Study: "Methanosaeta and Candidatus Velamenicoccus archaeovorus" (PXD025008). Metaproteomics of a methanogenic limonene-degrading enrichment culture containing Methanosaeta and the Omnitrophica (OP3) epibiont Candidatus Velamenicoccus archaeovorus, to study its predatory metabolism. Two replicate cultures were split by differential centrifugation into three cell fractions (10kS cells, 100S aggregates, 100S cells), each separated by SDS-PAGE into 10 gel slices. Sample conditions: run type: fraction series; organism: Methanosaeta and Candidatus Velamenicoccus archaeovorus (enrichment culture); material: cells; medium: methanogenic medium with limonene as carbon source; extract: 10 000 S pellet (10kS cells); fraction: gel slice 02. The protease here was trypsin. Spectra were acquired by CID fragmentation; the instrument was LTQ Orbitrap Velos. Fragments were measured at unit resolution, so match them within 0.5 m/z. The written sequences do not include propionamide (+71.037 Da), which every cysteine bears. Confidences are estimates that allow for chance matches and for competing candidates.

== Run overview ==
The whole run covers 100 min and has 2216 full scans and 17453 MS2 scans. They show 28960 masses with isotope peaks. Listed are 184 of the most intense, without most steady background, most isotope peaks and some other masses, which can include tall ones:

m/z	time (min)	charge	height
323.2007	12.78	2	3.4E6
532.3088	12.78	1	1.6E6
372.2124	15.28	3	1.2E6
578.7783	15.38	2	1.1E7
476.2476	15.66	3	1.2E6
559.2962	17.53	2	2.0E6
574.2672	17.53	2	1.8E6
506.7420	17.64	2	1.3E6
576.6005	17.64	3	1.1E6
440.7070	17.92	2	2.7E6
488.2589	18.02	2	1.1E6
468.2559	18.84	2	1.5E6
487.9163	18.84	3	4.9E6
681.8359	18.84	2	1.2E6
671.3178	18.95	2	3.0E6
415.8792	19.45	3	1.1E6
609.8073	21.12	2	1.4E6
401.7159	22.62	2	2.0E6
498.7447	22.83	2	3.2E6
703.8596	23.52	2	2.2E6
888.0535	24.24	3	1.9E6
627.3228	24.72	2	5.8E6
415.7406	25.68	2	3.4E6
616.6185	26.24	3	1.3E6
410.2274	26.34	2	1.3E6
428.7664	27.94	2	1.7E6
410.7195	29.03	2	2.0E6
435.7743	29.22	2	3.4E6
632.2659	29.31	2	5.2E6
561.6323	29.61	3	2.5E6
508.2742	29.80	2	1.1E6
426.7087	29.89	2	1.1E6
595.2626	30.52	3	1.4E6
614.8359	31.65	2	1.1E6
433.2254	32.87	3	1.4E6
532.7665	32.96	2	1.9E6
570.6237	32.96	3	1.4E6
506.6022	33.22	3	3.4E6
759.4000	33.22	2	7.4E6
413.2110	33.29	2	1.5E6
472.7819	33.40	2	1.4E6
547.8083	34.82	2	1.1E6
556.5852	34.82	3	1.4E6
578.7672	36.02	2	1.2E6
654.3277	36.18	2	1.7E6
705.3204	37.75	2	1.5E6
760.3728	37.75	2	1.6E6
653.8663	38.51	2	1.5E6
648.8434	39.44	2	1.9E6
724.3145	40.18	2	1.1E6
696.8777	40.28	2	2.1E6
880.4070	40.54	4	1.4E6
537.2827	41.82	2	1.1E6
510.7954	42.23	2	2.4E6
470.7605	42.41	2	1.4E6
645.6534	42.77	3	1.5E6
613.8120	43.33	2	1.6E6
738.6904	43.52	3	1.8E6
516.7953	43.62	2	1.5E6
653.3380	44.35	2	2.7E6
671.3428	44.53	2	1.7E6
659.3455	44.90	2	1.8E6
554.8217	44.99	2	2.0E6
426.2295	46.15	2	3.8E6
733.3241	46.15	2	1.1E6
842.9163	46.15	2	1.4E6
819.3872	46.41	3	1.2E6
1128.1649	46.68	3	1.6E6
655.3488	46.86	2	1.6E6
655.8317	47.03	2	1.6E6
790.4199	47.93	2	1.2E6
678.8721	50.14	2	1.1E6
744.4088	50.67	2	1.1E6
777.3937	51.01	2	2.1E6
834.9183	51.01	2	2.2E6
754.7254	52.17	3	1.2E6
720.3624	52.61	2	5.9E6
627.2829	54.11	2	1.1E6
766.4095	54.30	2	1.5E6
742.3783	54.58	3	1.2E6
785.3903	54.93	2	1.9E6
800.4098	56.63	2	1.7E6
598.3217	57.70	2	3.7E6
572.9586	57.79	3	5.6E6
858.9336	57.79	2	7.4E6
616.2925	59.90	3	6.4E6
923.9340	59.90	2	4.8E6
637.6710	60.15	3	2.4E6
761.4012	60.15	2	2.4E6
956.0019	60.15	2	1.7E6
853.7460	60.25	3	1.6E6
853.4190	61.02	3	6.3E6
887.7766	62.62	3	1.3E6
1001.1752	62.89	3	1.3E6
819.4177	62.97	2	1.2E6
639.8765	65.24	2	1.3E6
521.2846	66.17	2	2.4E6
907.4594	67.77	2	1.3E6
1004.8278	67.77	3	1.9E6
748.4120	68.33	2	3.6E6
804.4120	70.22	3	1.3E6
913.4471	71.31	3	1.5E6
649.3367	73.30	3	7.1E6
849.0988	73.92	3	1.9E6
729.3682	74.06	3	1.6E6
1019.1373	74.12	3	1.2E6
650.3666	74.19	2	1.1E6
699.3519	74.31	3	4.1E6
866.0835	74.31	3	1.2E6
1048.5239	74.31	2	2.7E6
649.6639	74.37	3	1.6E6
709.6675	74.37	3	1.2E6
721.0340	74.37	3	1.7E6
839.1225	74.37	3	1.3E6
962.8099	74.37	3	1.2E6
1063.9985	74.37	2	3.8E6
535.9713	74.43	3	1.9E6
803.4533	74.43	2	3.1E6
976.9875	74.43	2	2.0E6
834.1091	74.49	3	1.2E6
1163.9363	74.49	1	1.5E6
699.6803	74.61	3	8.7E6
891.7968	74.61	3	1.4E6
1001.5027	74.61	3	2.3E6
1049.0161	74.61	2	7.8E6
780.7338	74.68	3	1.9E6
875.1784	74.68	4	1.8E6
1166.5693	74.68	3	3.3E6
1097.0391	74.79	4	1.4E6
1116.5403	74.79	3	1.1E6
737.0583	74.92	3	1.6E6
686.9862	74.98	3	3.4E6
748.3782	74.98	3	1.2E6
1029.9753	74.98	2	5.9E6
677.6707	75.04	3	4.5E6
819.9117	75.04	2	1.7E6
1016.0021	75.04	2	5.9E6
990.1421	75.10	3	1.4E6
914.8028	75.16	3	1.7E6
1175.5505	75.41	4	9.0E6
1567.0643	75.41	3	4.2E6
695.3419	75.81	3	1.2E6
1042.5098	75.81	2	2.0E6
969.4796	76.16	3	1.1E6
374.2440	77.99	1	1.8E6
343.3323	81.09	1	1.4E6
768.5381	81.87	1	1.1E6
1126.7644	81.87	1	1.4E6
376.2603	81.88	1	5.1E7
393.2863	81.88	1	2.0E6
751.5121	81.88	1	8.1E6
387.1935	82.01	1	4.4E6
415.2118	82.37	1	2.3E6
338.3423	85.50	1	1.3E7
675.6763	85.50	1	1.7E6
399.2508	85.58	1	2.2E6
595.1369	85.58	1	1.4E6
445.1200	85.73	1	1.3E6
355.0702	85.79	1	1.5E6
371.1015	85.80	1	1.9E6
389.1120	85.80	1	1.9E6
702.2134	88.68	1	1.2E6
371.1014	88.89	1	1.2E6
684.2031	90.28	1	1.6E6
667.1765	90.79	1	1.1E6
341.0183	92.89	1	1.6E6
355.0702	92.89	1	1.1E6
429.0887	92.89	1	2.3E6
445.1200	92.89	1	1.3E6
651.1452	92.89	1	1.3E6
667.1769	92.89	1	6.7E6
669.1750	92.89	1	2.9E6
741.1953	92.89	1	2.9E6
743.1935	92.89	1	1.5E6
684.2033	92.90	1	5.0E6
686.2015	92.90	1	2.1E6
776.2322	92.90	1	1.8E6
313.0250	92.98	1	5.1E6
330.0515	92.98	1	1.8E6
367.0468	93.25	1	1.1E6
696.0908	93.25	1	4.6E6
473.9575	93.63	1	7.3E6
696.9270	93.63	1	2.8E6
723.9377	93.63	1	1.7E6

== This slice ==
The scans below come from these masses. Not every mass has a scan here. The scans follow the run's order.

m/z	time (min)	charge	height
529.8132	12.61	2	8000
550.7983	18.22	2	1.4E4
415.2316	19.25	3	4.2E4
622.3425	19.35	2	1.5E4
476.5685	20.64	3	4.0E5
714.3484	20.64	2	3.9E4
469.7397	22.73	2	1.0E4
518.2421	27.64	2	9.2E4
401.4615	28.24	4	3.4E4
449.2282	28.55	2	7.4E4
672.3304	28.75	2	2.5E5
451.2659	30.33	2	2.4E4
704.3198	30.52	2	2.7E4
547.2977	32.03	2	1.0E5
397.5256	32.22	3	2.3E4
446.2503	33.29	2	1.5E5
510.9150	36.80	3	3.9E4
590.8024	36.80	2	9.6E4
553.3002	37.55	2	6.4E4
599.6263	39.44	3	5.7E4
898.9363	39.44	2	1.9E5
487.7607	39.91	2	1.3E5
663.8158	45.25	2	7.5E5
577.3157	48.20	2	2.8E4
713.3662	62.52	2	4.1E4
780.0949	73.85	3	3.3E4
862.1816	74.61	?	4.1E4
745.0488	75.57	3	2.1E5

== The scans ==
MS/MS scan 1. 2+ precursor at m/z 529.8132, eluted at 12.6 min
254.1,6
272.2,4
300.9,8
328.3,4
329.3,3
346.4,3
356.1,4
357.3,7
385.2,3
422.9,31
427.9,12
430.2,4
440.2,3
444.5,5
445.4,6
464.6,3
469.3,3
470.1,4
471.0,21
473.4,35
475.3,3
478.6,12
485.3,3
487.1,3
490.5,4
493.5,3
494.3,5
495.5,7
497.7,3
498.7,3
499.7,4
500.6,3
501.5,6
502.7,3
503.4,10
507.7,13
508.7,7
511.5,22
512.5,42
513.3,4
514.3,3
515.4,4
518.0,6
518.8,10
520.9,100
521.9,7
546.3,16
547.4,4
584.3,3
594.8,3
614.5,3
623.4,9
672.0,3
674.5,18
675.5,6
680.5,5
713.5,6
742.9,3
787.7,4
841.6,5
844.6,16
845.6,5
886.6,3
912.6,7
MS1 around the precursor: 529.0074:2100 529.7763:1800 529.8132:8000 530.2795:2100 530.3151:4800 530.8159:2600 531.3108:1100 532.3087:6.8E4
Ion assignments:
* 346.4 = y3 +QAK
* 475.3 = y4 +E
* 546.3 = y5 +A
* 674.5 = y6 +K
* 844.6 = y8 +GL
* 422.9 = y8(2+)
* 473.4 = y9(2+) +T
* 272.2 = b3 +LTG
* 385.2 = b4 +L
* 713.5 = b7 +KAE
* 841.6 = b8 +Q
* 912.6 = b9 +A
* 520.9 = parent-H2O(2+)
* 547.4 = y5 isotope
* 675.5 = y6 isotope
* 845.6 = y8 isotope
Candidates, best first:
1) LTGLKAEQAK (confident)

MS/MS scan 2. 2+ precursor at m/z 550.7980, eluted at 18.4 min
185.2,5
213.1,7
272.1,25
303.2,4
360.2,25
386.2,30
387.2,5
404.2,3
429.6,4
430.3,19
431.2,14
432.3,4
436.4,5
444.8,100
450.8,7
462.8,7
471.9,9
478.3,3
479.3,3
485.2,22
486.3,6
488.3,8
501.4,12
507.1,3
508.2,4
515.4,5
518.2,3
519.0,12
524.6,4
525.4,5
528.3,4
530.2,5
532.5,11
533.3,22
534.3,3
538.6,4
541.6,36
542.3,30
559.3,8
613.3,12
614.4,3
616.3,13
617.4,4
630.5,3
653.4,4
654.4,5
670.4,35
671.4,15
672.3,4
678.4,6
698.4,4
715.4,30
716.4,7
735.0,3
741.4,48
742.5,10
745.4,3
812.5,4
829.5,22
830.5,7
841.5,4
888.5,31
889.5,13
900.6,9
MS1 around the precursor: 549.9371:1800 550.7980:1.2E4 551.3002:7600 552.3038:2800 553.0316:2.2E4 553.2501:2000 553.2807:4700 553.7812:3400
Ion assignments:
* 272.1 = y2 +PR
* 386.2 = y3 +N
* 485.2 = y4 +V
* 613.3 = y5 +Q
* 670.4 = y6 +G
* 741.4 = y7 +A
* 888.5 = y8 +M[+15.9949]
* 444.8 = y8(2+)
* 501.4 = y9(2+) +I
* 213.1 = b2 +VI
* 360.2 = b3 +M[+15.9949]
* 431.2 = b4 +A
* 488.3 = b5 +G
* 616.3 = b6 +Q
* 715.4 = b7 +V
* 829.5 = b8 +N
* 653.4 = y6-NH3
* 698.4 = b7-NH3
* 185.2 = a2
* 541.6 = parent-H2O(2+)
* 387.2 = y3 isotope
* 432.3 = b4 isotope
* 486.3 = y4 isotope
* 614.4 = y5 isotope
* 617.4 = b6 isotope
* 671.4 = y6 isotope
* 716.4 = b7 isotope
* 742.5 = y7 isotope
* 830.5 = b8 isotope
* 889.5 = y8 isotope
Candidates, best first:
1) VIM[+15.9949]AGQVNPR (confident)

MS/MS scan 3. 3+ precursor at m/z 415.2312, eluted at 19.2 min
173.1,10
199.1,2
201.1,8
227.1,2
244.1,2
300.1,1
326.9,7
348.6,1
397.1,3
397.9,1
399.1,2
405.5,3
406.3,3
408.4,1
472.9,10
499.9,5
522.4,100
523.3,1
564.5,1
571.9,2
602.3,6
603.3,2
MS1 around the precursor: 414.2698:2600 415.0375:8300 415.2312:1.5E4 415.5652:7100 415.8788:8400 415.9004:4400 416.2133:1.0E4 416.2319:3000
Ion assignments:
* 472.9 = y9(2+)
* 522.4 = y10(2+) +V
* 201.1 = b2 +TV
* 173.1 = a2
Candidates, best first:
1) TVVFVSHAQAGK (fairly confident)

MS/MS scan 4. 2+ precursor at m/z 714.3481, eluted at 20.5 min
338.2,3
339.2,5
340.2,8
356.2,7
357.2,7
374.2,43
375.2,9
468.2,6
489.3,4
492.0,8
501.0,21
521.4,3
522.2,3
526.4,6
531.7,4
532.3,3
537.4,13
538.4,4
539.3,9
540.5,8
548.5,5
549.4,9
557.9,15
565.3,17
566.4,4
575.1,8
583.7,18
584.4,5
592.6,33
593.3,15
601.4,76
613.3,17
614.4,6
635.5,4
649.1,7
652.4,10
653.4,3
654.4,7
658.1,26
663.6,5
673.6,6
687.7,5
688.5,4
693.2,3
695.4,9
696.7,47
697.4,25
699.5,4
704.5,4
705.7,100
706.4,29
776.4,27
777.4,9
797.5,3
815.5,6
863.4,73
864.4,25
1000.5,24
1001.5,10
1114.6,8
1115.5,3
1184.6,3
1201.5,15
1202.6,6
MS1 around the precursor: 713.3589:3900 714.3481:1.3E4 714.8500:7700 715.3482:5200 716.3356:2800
Ion assignments:
* 338.2 = y2 +YR
* 526.4 = y4 +ST
* 613.3 = y5 +S
* 776.4 = y6 +Y
* 863.4 = y7 +S
* 1000.5 = y8 +H
* 501.0 = y8(2+)
* 1114.6 = y9 +N
* 557.9 = y9(2+)
* 1201.5 = y10 +S
* 601.4 = y10(2+)
* 658.1 = y11(2+) +L
* 565.3 = b5
* 652.4 = b6 +S
* 815.5 = b7 +Y
* 492.0 = y8-H2O(2+)
* 635.5 = b6-NH3
* 797.5 = b7-H2O
* 537.4 = a5
* 705.7 = parent-H2O(2+)
* 566.4 = b5 isotope
* 614.4 = y5 isotope
* 653.4 = b6 isotope
* 777.4 = y6 isotope
* 864.4 = y7 isotope
* 1001.5 = y8 isotope
* 1115.5 = y9 isotope
* 1202.6 = y10 isotope
Candidates, best first:
1) LLSNHSYSSTYR (confident)

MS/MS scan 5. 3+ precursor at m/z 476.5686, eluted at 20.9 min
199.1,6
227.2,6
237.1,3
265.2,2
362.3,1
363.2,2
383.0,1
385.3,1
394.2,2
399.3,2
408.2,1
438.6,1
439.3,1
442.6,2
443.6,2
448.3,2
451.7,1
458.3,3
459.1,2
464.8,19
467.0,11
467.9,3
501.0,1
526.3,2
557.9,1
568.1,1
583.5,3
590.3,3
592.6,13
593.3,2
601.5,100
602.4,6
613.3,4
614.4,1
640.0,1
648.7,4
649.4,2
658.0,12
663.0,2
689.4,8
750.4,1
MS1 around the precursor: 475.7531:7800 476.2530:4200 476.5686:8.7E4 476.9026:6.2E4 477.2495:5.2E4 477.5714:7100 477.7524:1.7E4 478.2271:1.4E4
The same neutral mass as scan 4, at another charge and at about the same time. The peaks in common include scan 4's y4, y5, y10(2+) and y11(2+).
Ion assignments:
* 526.3 = y4
* 613.3 = y5 +S
* 601.5 = y10(2+)
* 658.0 = y11(2+) +L
* 227.2 = b2 +LL
* 592.6 = y10-H2O(2+)
* 199.1 = a2
* 614.4 = y5 isotope
Candidates, best first:
1) LLSNHSYSSTYR (confident)

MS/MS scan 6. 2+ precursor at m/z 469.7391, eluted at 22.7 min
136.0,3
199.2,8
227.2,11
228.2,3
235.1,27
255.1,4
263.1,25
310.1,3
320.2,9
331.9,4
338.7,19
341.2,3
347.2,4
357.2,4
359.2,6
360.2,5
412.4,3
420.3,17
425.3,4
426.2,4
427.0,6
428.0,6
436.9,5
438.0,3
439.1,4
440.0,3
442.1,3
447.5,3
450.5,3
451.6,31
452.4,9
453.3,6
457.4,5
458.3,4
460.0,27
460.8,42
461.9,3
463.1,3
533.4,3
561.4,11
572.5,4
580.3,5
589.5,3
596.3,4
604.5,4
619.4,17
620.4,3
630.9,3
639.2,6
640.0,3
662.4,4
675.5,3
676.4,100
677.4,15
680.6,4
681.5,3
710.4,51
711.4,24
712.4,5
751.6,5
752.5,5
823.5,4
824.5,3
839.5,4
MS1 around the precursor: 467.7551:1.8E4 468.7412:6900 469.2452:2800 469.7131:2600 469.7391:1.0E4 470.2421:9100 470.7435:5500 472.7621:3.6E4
Ion assignments:
* 359.2 = y3 +PSR
* 619.4 = y5 +PY
* 676.4 = y6 +G
* 338.7 = y6(2+)
* 839.5 = y7 +Y
* 420.3 = y7(2+)
* 263.1 = b2 +VY
* 320.2 = b3 +G
* 580.3 = b5 +PY
* 677.4 = b6 +P
* 341.2 = y3-H2O
* 235.1 = a2
* 460.8 = parent-H2O(2+)
* 620.4 = y5 isotope
Candidates, best first:
1) VYGPYPSR (confident)

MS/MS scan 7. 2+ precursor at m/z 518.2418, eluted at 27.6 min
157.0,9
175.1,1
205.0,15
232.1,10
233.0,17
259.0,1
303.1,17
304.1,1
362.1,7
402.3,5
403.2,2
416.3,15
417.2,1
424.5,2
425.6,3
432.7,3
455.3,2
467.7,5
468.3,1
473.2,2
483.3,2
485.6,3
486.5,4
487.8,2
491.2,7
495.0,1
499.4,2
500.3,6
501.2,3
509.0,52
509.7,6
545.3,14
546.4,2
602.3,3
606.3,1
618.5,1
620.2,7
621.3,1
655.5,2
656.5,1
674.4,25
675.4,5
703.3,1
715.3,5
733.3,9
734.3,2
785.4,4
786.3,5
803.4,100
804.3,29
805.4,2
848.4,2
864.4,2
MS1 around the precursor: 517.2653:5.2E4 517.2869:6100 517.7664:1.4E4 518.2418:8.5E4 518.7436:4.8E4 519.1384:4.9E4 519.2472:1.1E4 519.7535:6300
Ion assignments:
* 232.1 = y2 +GR
* 303.1 = y3 +A
* 416.3 = y4 +I
* 545.3 = y5 +E
* 674.4 = y6 +E
* 803.4 = y7 +E
* 402.3 = y7(2+)
* 467.7 = y8(2+) +M
* 233.0 = b2 +TM
* 362.1 = b3 +E
* 491.2 = b4 +E
* 620.2 = b5 +E
* 733.3 = b6 +I
* 804.3 = b7 +A
* 157.0 = y1-H2O
* 785.4 = y7-H2O
* 602.3 = b5-H2O
* 715.3 = b6-H2O
* 205.0 = a2
* 509.0 = parent-H2O(2+)
* 417.2 = y4 isotope
* 546.4 = y5 isotope
* 621.3 = b5 isotope
* 675.4 = y6 isotope
* 734.3 = b6 isotope
* 805.4 = b7 isotope
Candidates, best first:
1) TMEEEIAGR (confident)

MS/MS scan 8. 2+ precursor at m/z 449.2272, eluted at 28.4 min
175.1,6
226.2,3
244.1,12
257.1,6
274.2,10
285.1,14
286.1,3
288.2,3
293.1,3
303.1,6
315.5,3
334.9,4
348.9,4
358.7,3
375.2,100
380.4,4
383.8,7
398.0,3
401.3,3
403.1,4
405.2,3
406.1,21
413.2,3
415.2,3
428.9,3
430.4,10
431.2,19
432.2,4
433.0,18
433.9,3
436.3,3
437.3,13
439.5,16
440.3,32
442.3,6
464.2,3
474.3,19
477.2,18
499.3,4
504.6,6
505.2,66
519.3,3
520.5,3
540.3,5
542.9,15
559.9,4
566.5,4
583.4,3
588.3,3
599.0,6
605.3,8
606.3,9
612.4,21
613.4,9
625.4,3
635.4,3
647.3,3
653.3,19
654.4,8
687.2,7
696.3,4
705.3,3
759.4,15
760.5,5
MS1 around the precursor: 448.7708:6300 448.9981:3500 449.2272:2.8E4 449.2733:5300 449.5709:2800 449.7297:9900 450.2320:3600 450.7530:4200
Ion assignments:
* 175.1 = y1 +R
* 274.2 = y2 +V
* 375.2 = y3 +T
* 474.3 = y4 +V
* 605.3 = y5 +M
* 293.1 = b2 +EY
* 257.1 = y2-NH3
* 588.3 = y5-NH3
* 406.1 = b3-H2O
* 505.2 = b4-H2O
* 606.3 = b5-H2O
* 705.3 = b6-H2O
* 440.3 = parent-H2O(2+)
Candidates, best first:
1) EYMVTVR (fairly confident)

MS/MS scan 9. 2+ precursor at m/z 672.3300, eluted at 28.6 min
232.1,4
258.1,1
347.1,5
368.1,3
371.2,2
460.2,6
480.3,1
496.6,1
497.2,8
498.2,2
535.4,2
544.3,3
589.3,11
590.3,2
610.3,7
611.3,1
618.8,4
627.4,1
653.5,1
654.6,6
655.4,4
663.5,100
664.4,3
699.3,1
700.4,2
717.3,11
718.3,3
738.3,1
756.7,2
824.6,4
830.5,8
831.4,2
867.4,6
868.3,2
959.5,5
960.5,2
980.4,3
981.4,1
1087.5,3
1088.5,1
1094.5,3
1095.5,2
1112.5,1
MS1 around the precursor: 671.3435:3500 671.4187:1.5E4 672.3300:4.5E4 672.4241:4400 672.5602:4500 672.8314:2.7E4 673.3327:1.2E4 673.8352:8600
Ion assignments:
* 232.1 = y2 +GR
* 347.1 = y3 +D
* 460.2 = y4 +L
* 589.3 = y5 +E
* 717.3 = y6 +Q
* 830.5 = y7 +L
* 959.5 = y8 +E
* 1087.5 = y9 +Q
* 544.3 = y9(2+)
* 1112.5 = b9
* 699.3 = y6-H2O
* 368.1 = b3-NH3
* 497.2 = b4-NH3
* 610.3 = b5-NH3
* 867.4 = b7-NH3
* 980.4 = b8-NH3
* 1094.5 = b9-H2O
* 663.5 = parent-H2O(2+)
* 498.2 = b4-NH3 isotope
* 590.3 = y5 isotope
* 611.3 = b5-NH3 isotope
* 718.3 = y6 isotope
* 831.4 = y7 isotope
* 868.3 = b7-NH3 isotope
* 960.5 = y8 isotope
* 981.4 = b8-NH3 isotope
* 1088.5 = y9 isotope
Candidates, best first:
1) QQQELQELDGR (confident)

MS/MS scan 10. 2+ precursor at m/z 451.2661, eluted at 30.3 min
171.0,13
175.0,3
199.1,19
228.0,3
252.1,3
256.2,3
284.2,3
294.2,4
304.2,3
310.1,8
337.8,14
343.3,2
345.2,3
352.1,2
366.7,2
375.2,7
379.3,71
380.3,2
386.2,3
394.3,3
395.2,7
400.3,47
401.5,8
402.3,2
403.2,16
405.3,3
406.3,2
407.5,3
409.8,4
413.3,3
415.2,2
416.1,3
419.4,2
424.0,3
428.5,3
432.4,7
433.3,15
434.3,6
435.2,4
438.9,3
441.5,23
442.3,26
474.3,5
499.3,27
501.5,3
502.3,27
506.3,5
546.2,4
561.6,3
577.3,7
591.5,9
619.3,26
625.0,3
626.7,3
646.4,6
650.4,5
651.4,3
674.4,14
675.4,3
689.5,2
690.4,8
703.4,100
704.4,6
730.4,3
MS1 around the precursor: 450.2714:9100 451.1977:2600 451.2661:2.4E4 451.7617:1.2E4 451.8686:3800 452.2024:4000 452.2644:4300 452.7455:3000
Ion assignments:
* 175.0 = y1 +R
* 400.3 = y4 +PAG
* 499.3 = y5 +V
* 646.4 = y6 +F
* 703.4 = y7 +G
* 199.1 = b2 +VV
* 256.2 = b3 +G
* 403.2 = b4 +F
* 502.3 = b5 +V
* 171.0 = a2
* 442.3 = parent-H2O(2+)
* 401.5 = y4 isotope
* 704.4 = y7 isotope
Candidates, best first:
1) VVGFVPAGR (confident)

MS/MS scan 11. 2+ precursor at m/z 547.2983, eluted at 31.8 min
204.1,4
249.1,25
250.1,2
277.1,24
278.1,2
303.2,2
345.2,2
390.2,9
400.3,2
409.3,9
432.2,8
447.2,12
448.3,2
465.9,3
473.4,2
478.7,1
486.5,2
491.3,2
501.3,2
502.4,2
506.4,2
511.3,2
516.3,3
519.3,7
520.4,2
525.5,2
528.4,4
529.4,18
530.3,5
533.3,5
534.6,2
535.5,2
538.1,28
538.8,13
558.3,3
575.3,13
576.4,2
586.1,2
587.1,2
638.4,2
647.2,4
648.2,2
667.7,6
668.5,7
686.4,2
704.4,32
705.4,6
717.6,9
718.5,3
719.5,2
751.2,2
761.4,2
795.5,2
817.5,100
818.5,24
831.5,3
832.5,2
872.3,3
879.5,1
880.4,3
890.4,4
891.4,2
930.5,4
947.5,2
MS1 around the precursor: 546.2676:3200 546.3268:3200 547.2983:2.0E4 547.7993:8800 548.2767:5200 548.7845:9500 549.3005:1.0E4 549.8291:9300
Ion assignments:
* 204.1 = y2 +GK
* 303.2 = y3 +V
* 447.2 = y5 +GS
* 575.3 = y6 +Q
* 704.4 = y7 +E
* 817.5 = y8 +L
* 409.3 = y8(2+)
* 465.9 = y9(2+) +L
* 277.1 = b2 +YL
* 519.3 = b4 +LE
* 647.2 = b5 +Q
* 890.4 = b8 +GSV
* 947.5 = b9 +G
* 558.3 = y6-NH3
* 249.1 = a2
* 390.2 = y4 or b3
* 538.1 = parent-H2O(2+)
* 448.3 = y5 isotope
* 520.4 = b4 isotope
* 576.4 = y6 isotope
* 705.4 = y7 isotope
* 818.5 = y8 isotope
* 891.4 = b8 isotope
Candidates, best first:
1) YLLEQGSVGK (confident)

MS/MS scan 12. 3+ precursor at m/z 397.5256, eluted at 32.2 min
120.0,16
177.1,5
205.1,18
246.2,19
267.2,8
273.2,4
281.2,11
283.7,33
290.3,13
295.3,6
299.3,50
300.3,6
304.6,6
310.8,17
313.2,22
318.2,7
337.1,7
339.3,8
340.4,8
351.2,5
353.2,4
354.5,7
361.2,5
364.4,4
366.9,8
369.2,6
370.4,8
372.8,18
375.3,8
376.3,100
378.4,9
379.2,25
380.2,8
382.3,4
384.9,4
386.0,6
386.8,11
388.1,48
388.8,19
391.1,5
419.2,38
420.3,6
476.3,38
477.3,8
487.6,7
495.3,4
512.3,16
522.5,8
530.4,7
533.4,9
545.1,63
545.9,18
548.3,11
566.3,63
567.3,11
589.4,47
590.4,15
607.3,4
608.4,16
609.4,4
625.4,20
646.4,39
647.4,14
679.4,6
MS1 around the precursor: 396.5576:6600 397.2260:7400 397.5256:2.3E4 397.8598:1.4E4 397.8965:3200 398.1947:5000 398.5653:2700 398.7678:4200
Ion assignments:
* 290.3 = y2 +DR
* 419.2 = y3 +E
* 566.3 = y4 +F
* 283.7 = y4(2+)
* 679.4 = y5 +L
* 310.8 = y7(3+) +HL
* 522.5 = y8(2+) +N
* 512.3 = b4
* 625.4 = b5 +L
* 313.2 = b5(2+)
* 386.8 = b6(2+) +F
* 273.2 = y2-NH3
* 548.3 = y4-H2O
* 607.3 = b5-H2O
* 420.3 = y3 isotope
* 567.3 = y4 isotope
Candidates, best first:
1) M[+15.9949]NHLLFEDR (fairly confident)

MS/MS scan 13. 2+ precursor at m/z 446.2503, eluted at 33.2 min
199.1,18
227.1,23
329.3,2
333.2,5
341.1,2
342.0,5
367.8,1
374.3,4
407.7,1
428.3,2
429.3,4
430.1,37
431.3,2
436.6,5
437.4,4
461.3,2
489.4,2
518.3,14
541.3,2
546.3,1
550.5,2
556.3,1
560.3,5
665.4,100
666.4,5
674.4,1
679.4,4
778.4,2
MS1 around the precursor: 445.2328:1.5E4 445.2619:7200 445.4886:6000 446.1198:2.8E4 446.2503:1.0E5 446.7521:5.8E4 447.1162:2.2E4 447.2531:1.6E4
Ion assignments:
* 461.3 = y5
* 518.3 = y6 +G
* 665.4 = y7 +F
* 333.2 = y7(2+)
* 227.1 = b2 +LL
* 374.3 = b3 +F
* 674.4 = b7
* 199.1 = a2
* 437.4 = parent-H2O(2+)
* 666.4 = y7 isotope
Candidates, best first:
1) LLFGGGEAK (confident)

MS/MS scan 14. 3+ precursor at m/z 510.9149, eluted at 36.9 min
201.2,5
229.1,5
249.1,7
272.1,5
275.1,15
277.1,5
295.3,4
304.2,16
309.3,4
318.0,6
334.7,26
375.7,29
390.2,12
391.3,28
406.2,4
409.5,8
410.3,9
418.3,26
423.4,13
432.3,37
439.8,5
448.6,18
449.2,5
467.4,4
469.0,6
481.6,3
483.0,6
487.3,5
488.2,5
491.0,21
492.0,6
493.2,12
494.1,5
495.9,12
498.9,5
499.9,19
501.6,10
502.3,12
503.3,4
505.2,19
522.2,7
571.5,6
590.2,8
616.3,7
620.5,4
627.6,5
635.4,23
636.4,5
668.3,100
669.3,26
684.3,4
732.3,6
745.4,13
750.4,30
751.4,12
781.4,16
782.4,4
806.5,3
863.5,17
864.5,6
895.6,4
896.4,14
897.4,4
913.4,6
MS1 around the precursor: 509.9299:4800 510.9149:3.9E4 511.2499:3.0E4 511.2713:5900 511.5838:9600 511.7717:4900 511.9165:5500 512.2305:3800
Ion assignments:
* 275.1 = y3 +AGK
* 390.2 = y4 +D
* 668.3 = y6 +YD
* 334.7 = y6(2+)
* 781.4 = y7 +L
* 391.3 = y7(2+)
* 896.4 = y8 +D
* 448.6 = y8(2+)
* 522.2 = b4
* 635.4 = b5 +I
* 750.4 = b6 +D
* 375.7 = b6(2+)
* 863.5 = b7 +L
* 432.3 = b7(2+)
* 571.5 = b9(2+) +YD
* 487.3 = y5-H2O
* 488.2 = y5-NH3
* 732.3 = b6-H2O
* 423.4 = b7-H2O(2+)
* 636.4 = b5 isotope
* 669.3 = y6 isotope
* 751.4 = b6 isotope
* 782.4 = y7 isotope
* 864.5 = b7 isotope
* 897.4 = y8 isotope
Candidates, best first:
1) YKETIDLYDDAGK (confident)

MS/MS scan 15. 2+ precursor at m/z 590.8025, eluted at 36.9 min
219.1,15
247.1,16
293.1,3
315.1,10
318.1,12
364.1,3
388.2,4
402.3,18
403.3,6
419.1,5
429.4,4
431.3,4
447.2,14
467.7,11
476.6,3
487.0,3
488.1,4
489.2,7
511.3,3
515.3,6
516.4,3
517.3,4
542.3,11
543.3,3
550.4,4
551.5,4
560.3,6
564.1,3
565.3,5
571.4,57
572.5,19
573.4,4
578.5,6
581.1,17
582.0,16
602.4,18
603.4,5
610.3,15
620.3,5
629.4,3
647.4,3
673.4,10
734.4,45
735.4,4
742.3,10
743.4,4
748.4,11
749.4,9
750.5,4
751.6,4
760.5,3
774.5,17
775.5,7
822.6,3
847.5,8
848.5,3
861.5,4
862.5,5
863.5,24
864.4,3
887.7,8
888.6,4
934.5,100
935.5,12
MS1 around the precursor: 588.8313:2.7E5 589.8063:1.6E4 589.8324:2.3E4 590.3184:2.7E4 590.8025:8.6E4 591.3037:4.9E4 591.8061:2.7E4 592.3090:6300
Ion assignments:
* 571.4 = y5
* 734.4 = y6 +Y
* 863.5 = y7 +E
* 934.5 = y8 +A
* 467.7 = y8(2+)
* 517.3 = y9(2+) +V
* 247.1 = b2 +FV
* 318.1 = b3 +A
* 447.2 = b4 +E
* 610.3 = b5 +Y
* 429.4 = b4-H2O
* 219.1 = a2
* 572.5 = y5 isotope
* 735.4 = y6 isotope
* 864.4 = y7 isotope
Candidates, best first:
1) FVAEYPEVAR (confident)

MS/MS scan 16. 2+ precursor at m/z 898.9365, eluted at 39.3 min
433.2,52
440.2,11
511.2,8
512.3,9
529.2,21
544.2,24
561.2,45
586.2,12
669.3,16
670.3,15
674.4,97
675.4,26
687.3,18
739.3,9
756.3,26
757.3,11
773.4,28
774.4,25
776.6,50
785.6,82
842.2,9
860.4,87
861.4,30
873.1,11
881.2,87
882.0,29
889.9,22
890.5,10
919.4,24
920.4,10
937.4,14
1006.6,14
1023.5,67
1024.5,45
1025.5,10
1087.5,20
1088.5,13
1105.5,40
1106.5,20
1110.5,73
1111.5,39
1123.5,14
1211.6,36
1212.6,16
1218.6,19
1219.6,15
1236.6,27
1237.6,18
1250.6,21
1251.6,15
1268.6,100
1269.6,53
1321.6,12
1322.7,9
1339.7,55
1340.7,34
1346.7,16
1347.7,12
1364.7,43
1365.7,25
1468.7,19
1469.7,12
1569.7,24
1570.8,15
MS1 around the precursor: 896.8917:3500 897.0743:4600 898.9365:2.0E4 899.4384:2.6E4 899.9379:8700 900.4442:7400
Ion assignments:
* 433.2 = y4
* 561.2 = y5 +Q
* 674.4 = y6 +L
* 773.4 = y7 +V
* 860.4 = y8 +S
* 1023.5 = y9 +Y
* 1110.5 = y10 +S
* 1211.6 = y11 +T
* 1268.6 = y12 +G
* 1339.7 = y13 +A
* 1468.7 = y14 +E
* 1569.7 = y15 +T
* 785.6 = y15(2+)
* 529.2 = b5
* 586.2 = b6 +G
* 687.3 = b7 +T
* 937.4 = b9 +SY
* 1123.5 = b11 +SV
* 1236.6 = b12 +L
* 1364.7 = b13 +Q
* 544.2 = y5-NH3
* 1250.6 = y12-H2O
* 1321.6 = y13-H2O
* 440.2 = b4-H2O
* 511.2 = b5-H2O
* 669.3 = b7-H2O
* 919.4 = b9-H2O
* 1105.5 = b11-H2O
* 1218.6 = b12-H2O
* 1346.7 = b13-H2O
* 512.3 = b5-NH3 or y9(2+)
* 1006.6 = y9-NH3 or b10-H2O
* 889.9 = parent-H2O(2+)
* 675.4 = y6 isotope
* 861.4 = y8 isotope
* 1111.5 = y10 isotope
* 1212.6 = y11 isotope
* 1237.6 = b12 isotope
* 1269.6 = y12 isotope
* 1322.7 = y13-H2O isotope
* 1340.7 = y13 isotope
* 1347.7 = b13-H2O isotope
* 1365.7 = b13 isotope
* 1469.7 = y14 isotope
* 1570.8 = y15 isotope
Candidates, best first:
1) NITEAGTSYSVLQGNDK (confident)

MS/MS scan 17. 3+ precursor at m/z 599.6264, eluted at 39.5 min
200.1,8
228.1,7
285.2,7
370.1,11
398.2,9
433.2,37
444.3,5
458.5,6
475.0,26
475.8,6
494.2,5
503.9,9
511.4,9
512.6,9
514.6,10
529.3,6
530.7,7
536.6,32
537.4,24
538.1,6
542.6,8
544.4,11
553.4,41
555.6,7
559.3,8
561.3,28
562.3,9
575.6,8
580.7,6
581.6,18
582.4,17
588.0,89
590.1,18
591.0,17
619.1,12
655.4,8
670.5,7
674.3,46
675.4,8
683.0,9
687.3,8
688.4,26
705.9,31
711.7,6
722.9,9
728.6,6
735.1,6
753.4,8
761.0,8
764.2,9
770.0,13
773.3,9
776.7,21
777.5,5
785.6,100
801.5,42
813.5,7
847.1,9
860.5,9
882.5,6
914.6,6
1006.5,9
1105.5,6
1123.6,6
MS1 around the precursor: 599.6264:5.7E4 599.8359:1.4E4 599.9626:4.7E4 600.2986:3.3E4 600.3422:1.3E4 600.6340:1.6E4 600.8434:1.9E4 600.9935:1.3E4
The same neutral mass as scan 16, in a different charge state and at about the same time. Recurring here: that scan's b7, b11, y4, y5, y6, y7, y8 and y15(2+).
Ion assignments:
* 433.2 = y4
* 561.3 = y5 +Q
* 674.3 = y6 +L
* 773.3 = y7 +V
* 860.5 = y8 +S
* 735.1 = y14(2+)
* 785.6 = y15(2+) +T
* 228.1 = b2 +NI
* 529.3 = b5 +TEA
* 687.3 = b7 +GT
* 1123.6 = b11
* 619.1 = b12(2+) +L
* 683.0 = b13(2+) +Q
* 711.7 = b14(2+) +G
* 1105.5 = b11-H2O
* 553.4 = b11-H2O(2+)
* 200.1 = a2
* 1006.5 = b10-H2O or y9-NH3
* 675.4 = y6 isotope
Candidates, best first:
1) NITEAGTSYSVLQGNDK (confident)

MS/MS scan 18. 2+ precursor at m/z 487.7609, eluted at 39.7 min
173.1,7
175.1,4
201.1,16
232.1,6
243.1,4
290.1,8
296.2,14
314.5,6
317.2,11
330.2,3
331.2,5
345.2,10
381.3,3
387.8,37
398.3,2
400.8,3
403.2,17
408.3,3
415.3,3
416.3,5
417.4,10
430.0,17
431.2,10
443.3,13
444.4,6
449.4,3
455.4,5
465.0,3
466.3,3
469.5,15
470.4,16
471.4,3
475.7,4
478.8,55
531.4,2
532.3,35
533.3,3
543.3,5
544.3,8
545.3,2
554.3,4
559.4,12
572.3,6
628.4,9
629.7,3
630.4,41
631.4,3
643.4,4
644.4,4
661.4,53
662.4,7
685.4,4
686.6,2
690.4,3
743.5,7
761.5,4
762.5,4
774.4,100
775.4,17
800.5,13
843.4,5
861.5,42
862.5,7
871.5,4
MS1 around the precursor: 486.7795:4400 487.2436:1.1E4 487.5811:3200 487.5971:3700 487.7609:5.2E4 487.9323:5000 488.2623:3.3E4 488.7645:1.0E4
Ion assignments:
* 175.1 = y1 +R
* 290.1 = y2 +D
* 403.2 = y3 +I
* 532.3 = y4 +E
* 661.4 = y5 +E
* 331.2 = y5(2+)
* 774.4 = y6 +L
* 387.8 = y6(2+)
* 861.5 = y7 +S
* 201.1 = b2 +IS
* 443.3 = b4 +LE
* 572.3 = b5 +E
* 685.4 = b6 +I
* 800.5 = b7 +D
* 643.4 = y5-H2O
* 644.4 = y5-NH3
* 843.4 = y7-H2O
* 296.2 = b3-H2O
* 554.3 = b5-H2O
* 173.1 = a2
* 415.3 = a4
* 544.3 = a5
* 478.8 = parent-H2O(2+)
* 533.3 = y4 isotope
* 662.4 = y5 isotope
* 775.4 = y6 isotope
* 862.5 = y7 isotope
Candidates, best first:
1) ISLEEIDR (confident)

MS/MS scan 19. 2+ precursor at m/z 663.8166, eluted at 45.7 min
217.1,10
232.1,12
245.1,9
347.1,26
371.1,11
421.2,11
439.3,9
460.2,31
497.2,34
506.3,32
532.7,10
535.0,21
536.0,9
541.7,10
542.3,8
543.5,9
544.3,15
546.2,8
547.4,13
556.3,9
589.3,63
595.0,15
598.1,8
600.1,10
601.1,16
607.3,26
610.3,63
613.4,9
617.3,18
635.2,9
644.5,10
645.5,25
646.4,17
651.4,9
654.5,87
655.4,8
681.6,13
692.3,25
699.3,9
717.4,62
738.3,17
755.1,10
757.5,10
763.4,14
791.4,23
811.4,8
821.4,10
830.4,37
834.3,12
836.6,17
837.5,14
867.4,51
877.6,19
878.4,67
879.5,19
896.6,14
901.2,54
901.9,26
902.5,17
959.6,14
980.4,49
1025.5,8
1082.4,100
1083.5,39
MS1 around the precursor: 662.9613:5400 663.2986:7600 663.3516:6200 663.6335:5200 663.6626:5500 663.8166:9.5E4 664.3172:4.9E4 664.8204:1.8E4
Against scan 9, the neutral mass is about 17.03 Da lighter. Shared peaks include scan 9's y2, y3, y4, y5, y6, y7, y8 and y9(2+).
Ion assignments:
* 232.1 = y2 +GR
* 347.1 = y3 +D
* 460.2 = y4 +L
* 589.3 = y5 +E
* 717.4 = y6 +Q
* 830.4 = y7 +L
* 959.6 = y8 +E
* 544.3 = y9(2+) +Q
* 497.2 = b4
* 610.3 = b5 +L
* 738.3 = b6 +Q
* 867.4 = b7 +E
* 980.4 = b8 +L
* 699.3 = y6-H2O
* 654.5 = parent-H2O(2+)
Candidates, best first:
1) [-17.0265]-QQQELQELDGR (confident)

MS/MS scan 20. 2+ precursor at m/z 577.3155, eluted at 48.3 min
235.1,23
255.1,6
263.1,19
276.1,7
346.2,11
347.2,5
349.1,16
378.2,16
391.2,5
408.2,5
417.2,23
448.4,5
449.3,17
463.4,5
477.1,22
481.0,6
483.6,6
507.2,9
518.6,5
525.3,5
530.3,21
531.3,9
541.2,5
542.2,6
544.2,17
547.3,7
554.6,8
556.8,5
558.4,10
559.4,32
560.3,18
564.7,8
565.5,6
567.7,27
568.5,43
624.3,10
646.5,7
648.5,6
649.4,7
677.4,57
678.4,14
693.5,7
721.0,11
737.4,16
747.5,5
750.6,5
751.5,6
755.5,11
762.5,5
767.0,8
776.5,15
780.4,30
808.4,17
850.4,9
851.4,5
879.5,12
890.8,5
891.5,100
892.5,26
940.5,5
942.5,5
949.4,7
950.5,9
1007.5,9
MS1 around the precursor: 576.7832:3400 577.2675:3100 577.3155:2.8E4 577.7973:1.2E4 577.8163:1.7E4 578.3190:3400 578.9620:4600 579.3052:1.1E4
Ion assignments:
* 346.2 = y3 +AQK
* 417.2 = y4 +A
* 530.3 = y5 +L
* 677.4 = y6 +F
* 776.5 = y7 +V
* 891.5 = y8 +D
* 263.1 = b2 +YV
* 378.2 = b3 +D
* 477.1 = b4 +V
* 624.3 = b5 +F
* 737.4 = b6 +L
* 808.4 = b7 +A
* 879.5 = b8 +A
* 1007.5 = b9 +Q
* 235.1 = a2
* 449.3 = a4
* 780.4 = a7
* 568.5 = parent-H2O(2+)
* 531.3 = y5 isotope
* 678.4 = y6 isotope
* 892.5 = y8 isotope
Candidates, best first:
1) YVDVFLAAQK (confident)

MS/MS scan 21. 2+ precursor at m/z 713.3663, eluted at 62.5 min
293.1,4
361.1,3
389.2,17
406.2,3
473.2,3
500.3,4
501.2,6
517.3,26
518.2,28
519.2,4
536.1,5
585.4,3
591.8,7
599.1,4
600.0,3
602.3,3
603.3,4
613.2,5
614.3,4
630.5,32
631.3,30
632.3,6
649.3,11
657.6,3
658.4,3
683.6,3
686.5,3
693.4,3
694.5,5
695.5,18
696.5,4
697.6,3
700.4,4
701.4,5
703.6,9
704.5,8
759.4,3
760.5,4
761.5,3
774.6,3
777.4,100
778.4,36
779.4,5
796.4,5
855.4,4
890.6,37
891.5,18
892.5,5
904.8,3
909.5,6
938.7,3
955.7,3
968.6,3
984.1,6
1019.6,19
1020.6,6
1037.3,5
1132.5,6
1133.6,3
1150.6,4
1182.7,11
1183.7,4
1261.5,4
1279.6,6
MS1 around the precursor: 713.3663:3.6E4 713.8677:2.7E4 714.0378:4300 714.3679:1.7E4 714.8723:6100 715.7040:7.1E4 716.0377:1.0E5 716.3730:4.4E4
Ion assignments:
* 517.3 = y4
* 630.5 = y5 +L
* 777.4 = y6 +F
* 890.6 = y7 +I
* 1019.6 = y8 +E
* 1182.7 = y9 +Y
* 649.3 = b5
* 796.4 = b6 +F
* 909.5 = b7 +L
* 1150.6 = b9 +QL
* 1279.6 = b10 +E
* 500.3 = y4-NH3
* 759.4 = y6-H2O
* 760.5 = y6-NH3
* 518.2 = b4-H2O
* 389.2 = b3-H2O or y3
* 778.4 = y6 isotope
* 1183.7 = y9 isotope
Candidates, best first:
1) ENYEIFLQLEK (confident)

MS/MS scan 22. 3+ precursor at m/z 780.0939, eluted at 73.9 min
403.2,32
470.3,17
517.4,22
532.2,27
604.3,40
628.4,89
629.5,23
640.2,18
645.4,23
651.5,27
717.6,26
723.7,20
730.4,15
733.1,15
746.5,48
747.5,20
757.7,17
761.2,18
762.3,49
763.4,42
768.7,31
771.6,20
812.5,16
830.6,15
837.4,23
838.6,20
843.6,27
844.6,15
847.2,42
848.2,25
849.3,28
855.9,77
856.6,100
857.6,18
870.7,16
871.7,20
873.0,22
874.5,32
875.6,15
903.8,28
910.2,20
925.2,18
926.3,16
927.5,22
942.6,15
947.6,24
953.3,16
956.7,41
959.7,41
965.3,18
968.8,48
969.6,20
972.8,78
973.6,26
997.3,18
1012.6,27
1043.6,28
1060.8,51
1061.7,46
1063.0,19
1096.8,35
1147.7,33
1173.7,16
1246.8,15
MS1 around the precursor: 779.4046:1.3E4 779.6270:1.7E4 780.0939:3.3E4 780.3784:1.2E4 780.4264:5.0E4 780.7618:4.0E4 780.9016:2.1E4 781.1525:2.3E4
Ion assignments:
* 403.2 = y4
* 532.2 = y5 +E
* 645.4 = y6 +I
* 746.5 = y7 +T
* 874.5 = y8 +Q
* 1173.7 = y10 +LW
* 855.9 = y15(2+)
* 628.4 = b6
* 640.2 = b12(2+)
* 733.1 = b13(2+) +W
* 997.3 = b18(2+)
* 1096.8 = b20(2+) +QA
* 959.7 = b17-H2O(2+)
* 968.8 = b17(2+) or y17(2+)
* 1060.8 = y9 or b19(2+)
* 629.5 = b6 isotope
* 747.5 = y7 isotope
* 875.6 = y8 isotope
Candidates, best first:
1) GTKDILPPETILWQTIEGQAK (confident)

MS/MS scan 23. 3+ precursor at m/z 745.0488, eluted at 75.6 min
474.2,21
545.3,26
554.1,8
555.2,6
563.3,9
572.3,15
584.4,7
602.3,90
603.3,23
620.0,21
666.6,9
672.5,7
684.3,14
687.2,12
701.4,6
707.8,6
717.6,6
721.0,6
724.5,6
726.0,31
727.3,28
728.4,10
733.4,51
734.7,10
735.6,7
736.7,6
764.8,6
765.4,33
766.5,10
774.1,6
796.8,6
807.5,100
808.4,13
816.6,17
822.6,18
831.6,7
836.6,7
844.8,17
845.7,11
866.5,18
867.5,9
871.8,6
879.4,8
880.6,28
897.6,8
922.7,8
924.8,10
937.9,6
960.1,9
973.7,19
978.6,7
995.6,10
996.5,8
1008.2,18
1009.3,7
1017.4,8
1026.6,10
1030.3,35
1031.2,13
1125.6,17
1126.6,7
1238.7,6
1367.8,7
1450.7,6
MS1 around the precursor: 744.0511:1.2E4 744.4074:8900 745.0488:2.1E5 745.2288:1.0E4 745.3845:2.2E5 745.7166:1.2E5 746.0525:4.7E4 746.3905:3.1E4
Ion assignments:
* 474.2 = y4
* 545.3 = y5 +A
* 602.3 = y6 +G
* 765.4 = y7 +Y
* 866.5 = y8 +T
* 995.6 = y9 +E
* 774.1 = y14(2+)
* 831.6 = y15(2+) +D
* 1017.4 = y19(2+)
* 572.3 = b6
* 897.6 = b9 +DPL
* 1026.6 = b10 +E
* 1125.6 = b11 +V
* 563.3 = b11(2+)
* 1238.7 = b12 +I
* 620.0 = b12(2+)
* 1367.8 = b13 +E
* 684.3 = b13(2+)
* 816.6 = b15(2+) +TY
* 844.8 = b16(2+) +G
* 880.6 = b17(2+) +A
* 937.9 = b18(2+) +D
* 973.7 = b19(2+) +A
* 1030.3 = b20(2+) +L
* 584.4 = y6-H2O
* 822.6 = y15-H2O(2+)
* 1008.2 = y19-H2O(2+)
* 1450.7 = b14-H2O
* 807.5 = b15-H2O(2+)
* 603.3 = y6 isotope
* 766.5 = y7 isotope
* 867.5 = y8 isotope
* 996.5 = y9 isotope
* 1126.6 = b11 isotope
Candidates, best first:
1) SLGNSIDPLEVIETYGADALR (confident)

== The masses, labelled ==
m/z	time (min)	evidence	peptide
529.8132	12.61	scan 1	LTGLKAEQAK
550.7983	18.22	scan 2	VIM[+15.9949]AGQVNPR
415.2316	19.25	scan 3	TVVFVSHAQAGK
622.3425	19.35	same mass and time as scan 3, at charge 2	TVVFVSHAQAGK
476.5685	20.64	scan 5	LLSNHSYSSTYR
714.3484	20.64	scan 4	LLSNHSYSSTYR
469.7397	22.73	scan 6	VYGPYPSR
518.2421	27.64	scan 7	TMEEEIAGR
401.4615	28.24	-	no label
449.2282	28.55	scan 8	EYMVTVR
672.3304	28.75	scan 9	QQQELQELDGR
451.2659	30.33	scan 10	VVGFVPAGR
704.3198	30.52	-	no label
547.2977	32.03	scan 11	YLLEQGSVGK
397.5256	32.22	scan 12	M[+15.9949]NHLLFEDR
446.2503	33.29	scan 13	LLFGGGEAK
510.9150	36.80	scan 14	YKETIDLYDDAGK
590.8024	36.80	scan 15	FVAEYPEVAR
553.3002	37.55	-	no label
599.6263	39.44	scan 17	NITEAGTSYSVLQGNDK
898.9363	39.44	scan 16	NITEAGTSYSVLQGNDK
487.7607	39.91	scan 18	ISLEEIDR
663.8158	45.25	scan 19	[-17.0265]-QQQELQELDGR
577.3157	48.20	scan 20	YVDVFLAAQK
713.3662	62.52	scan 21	ENYEIFLQLEK
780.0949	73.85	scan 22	GTKDILPPETILWQTIEGQAK
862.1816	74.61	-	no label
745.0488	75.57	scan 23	SLGNSIDPLEVIETYGADALR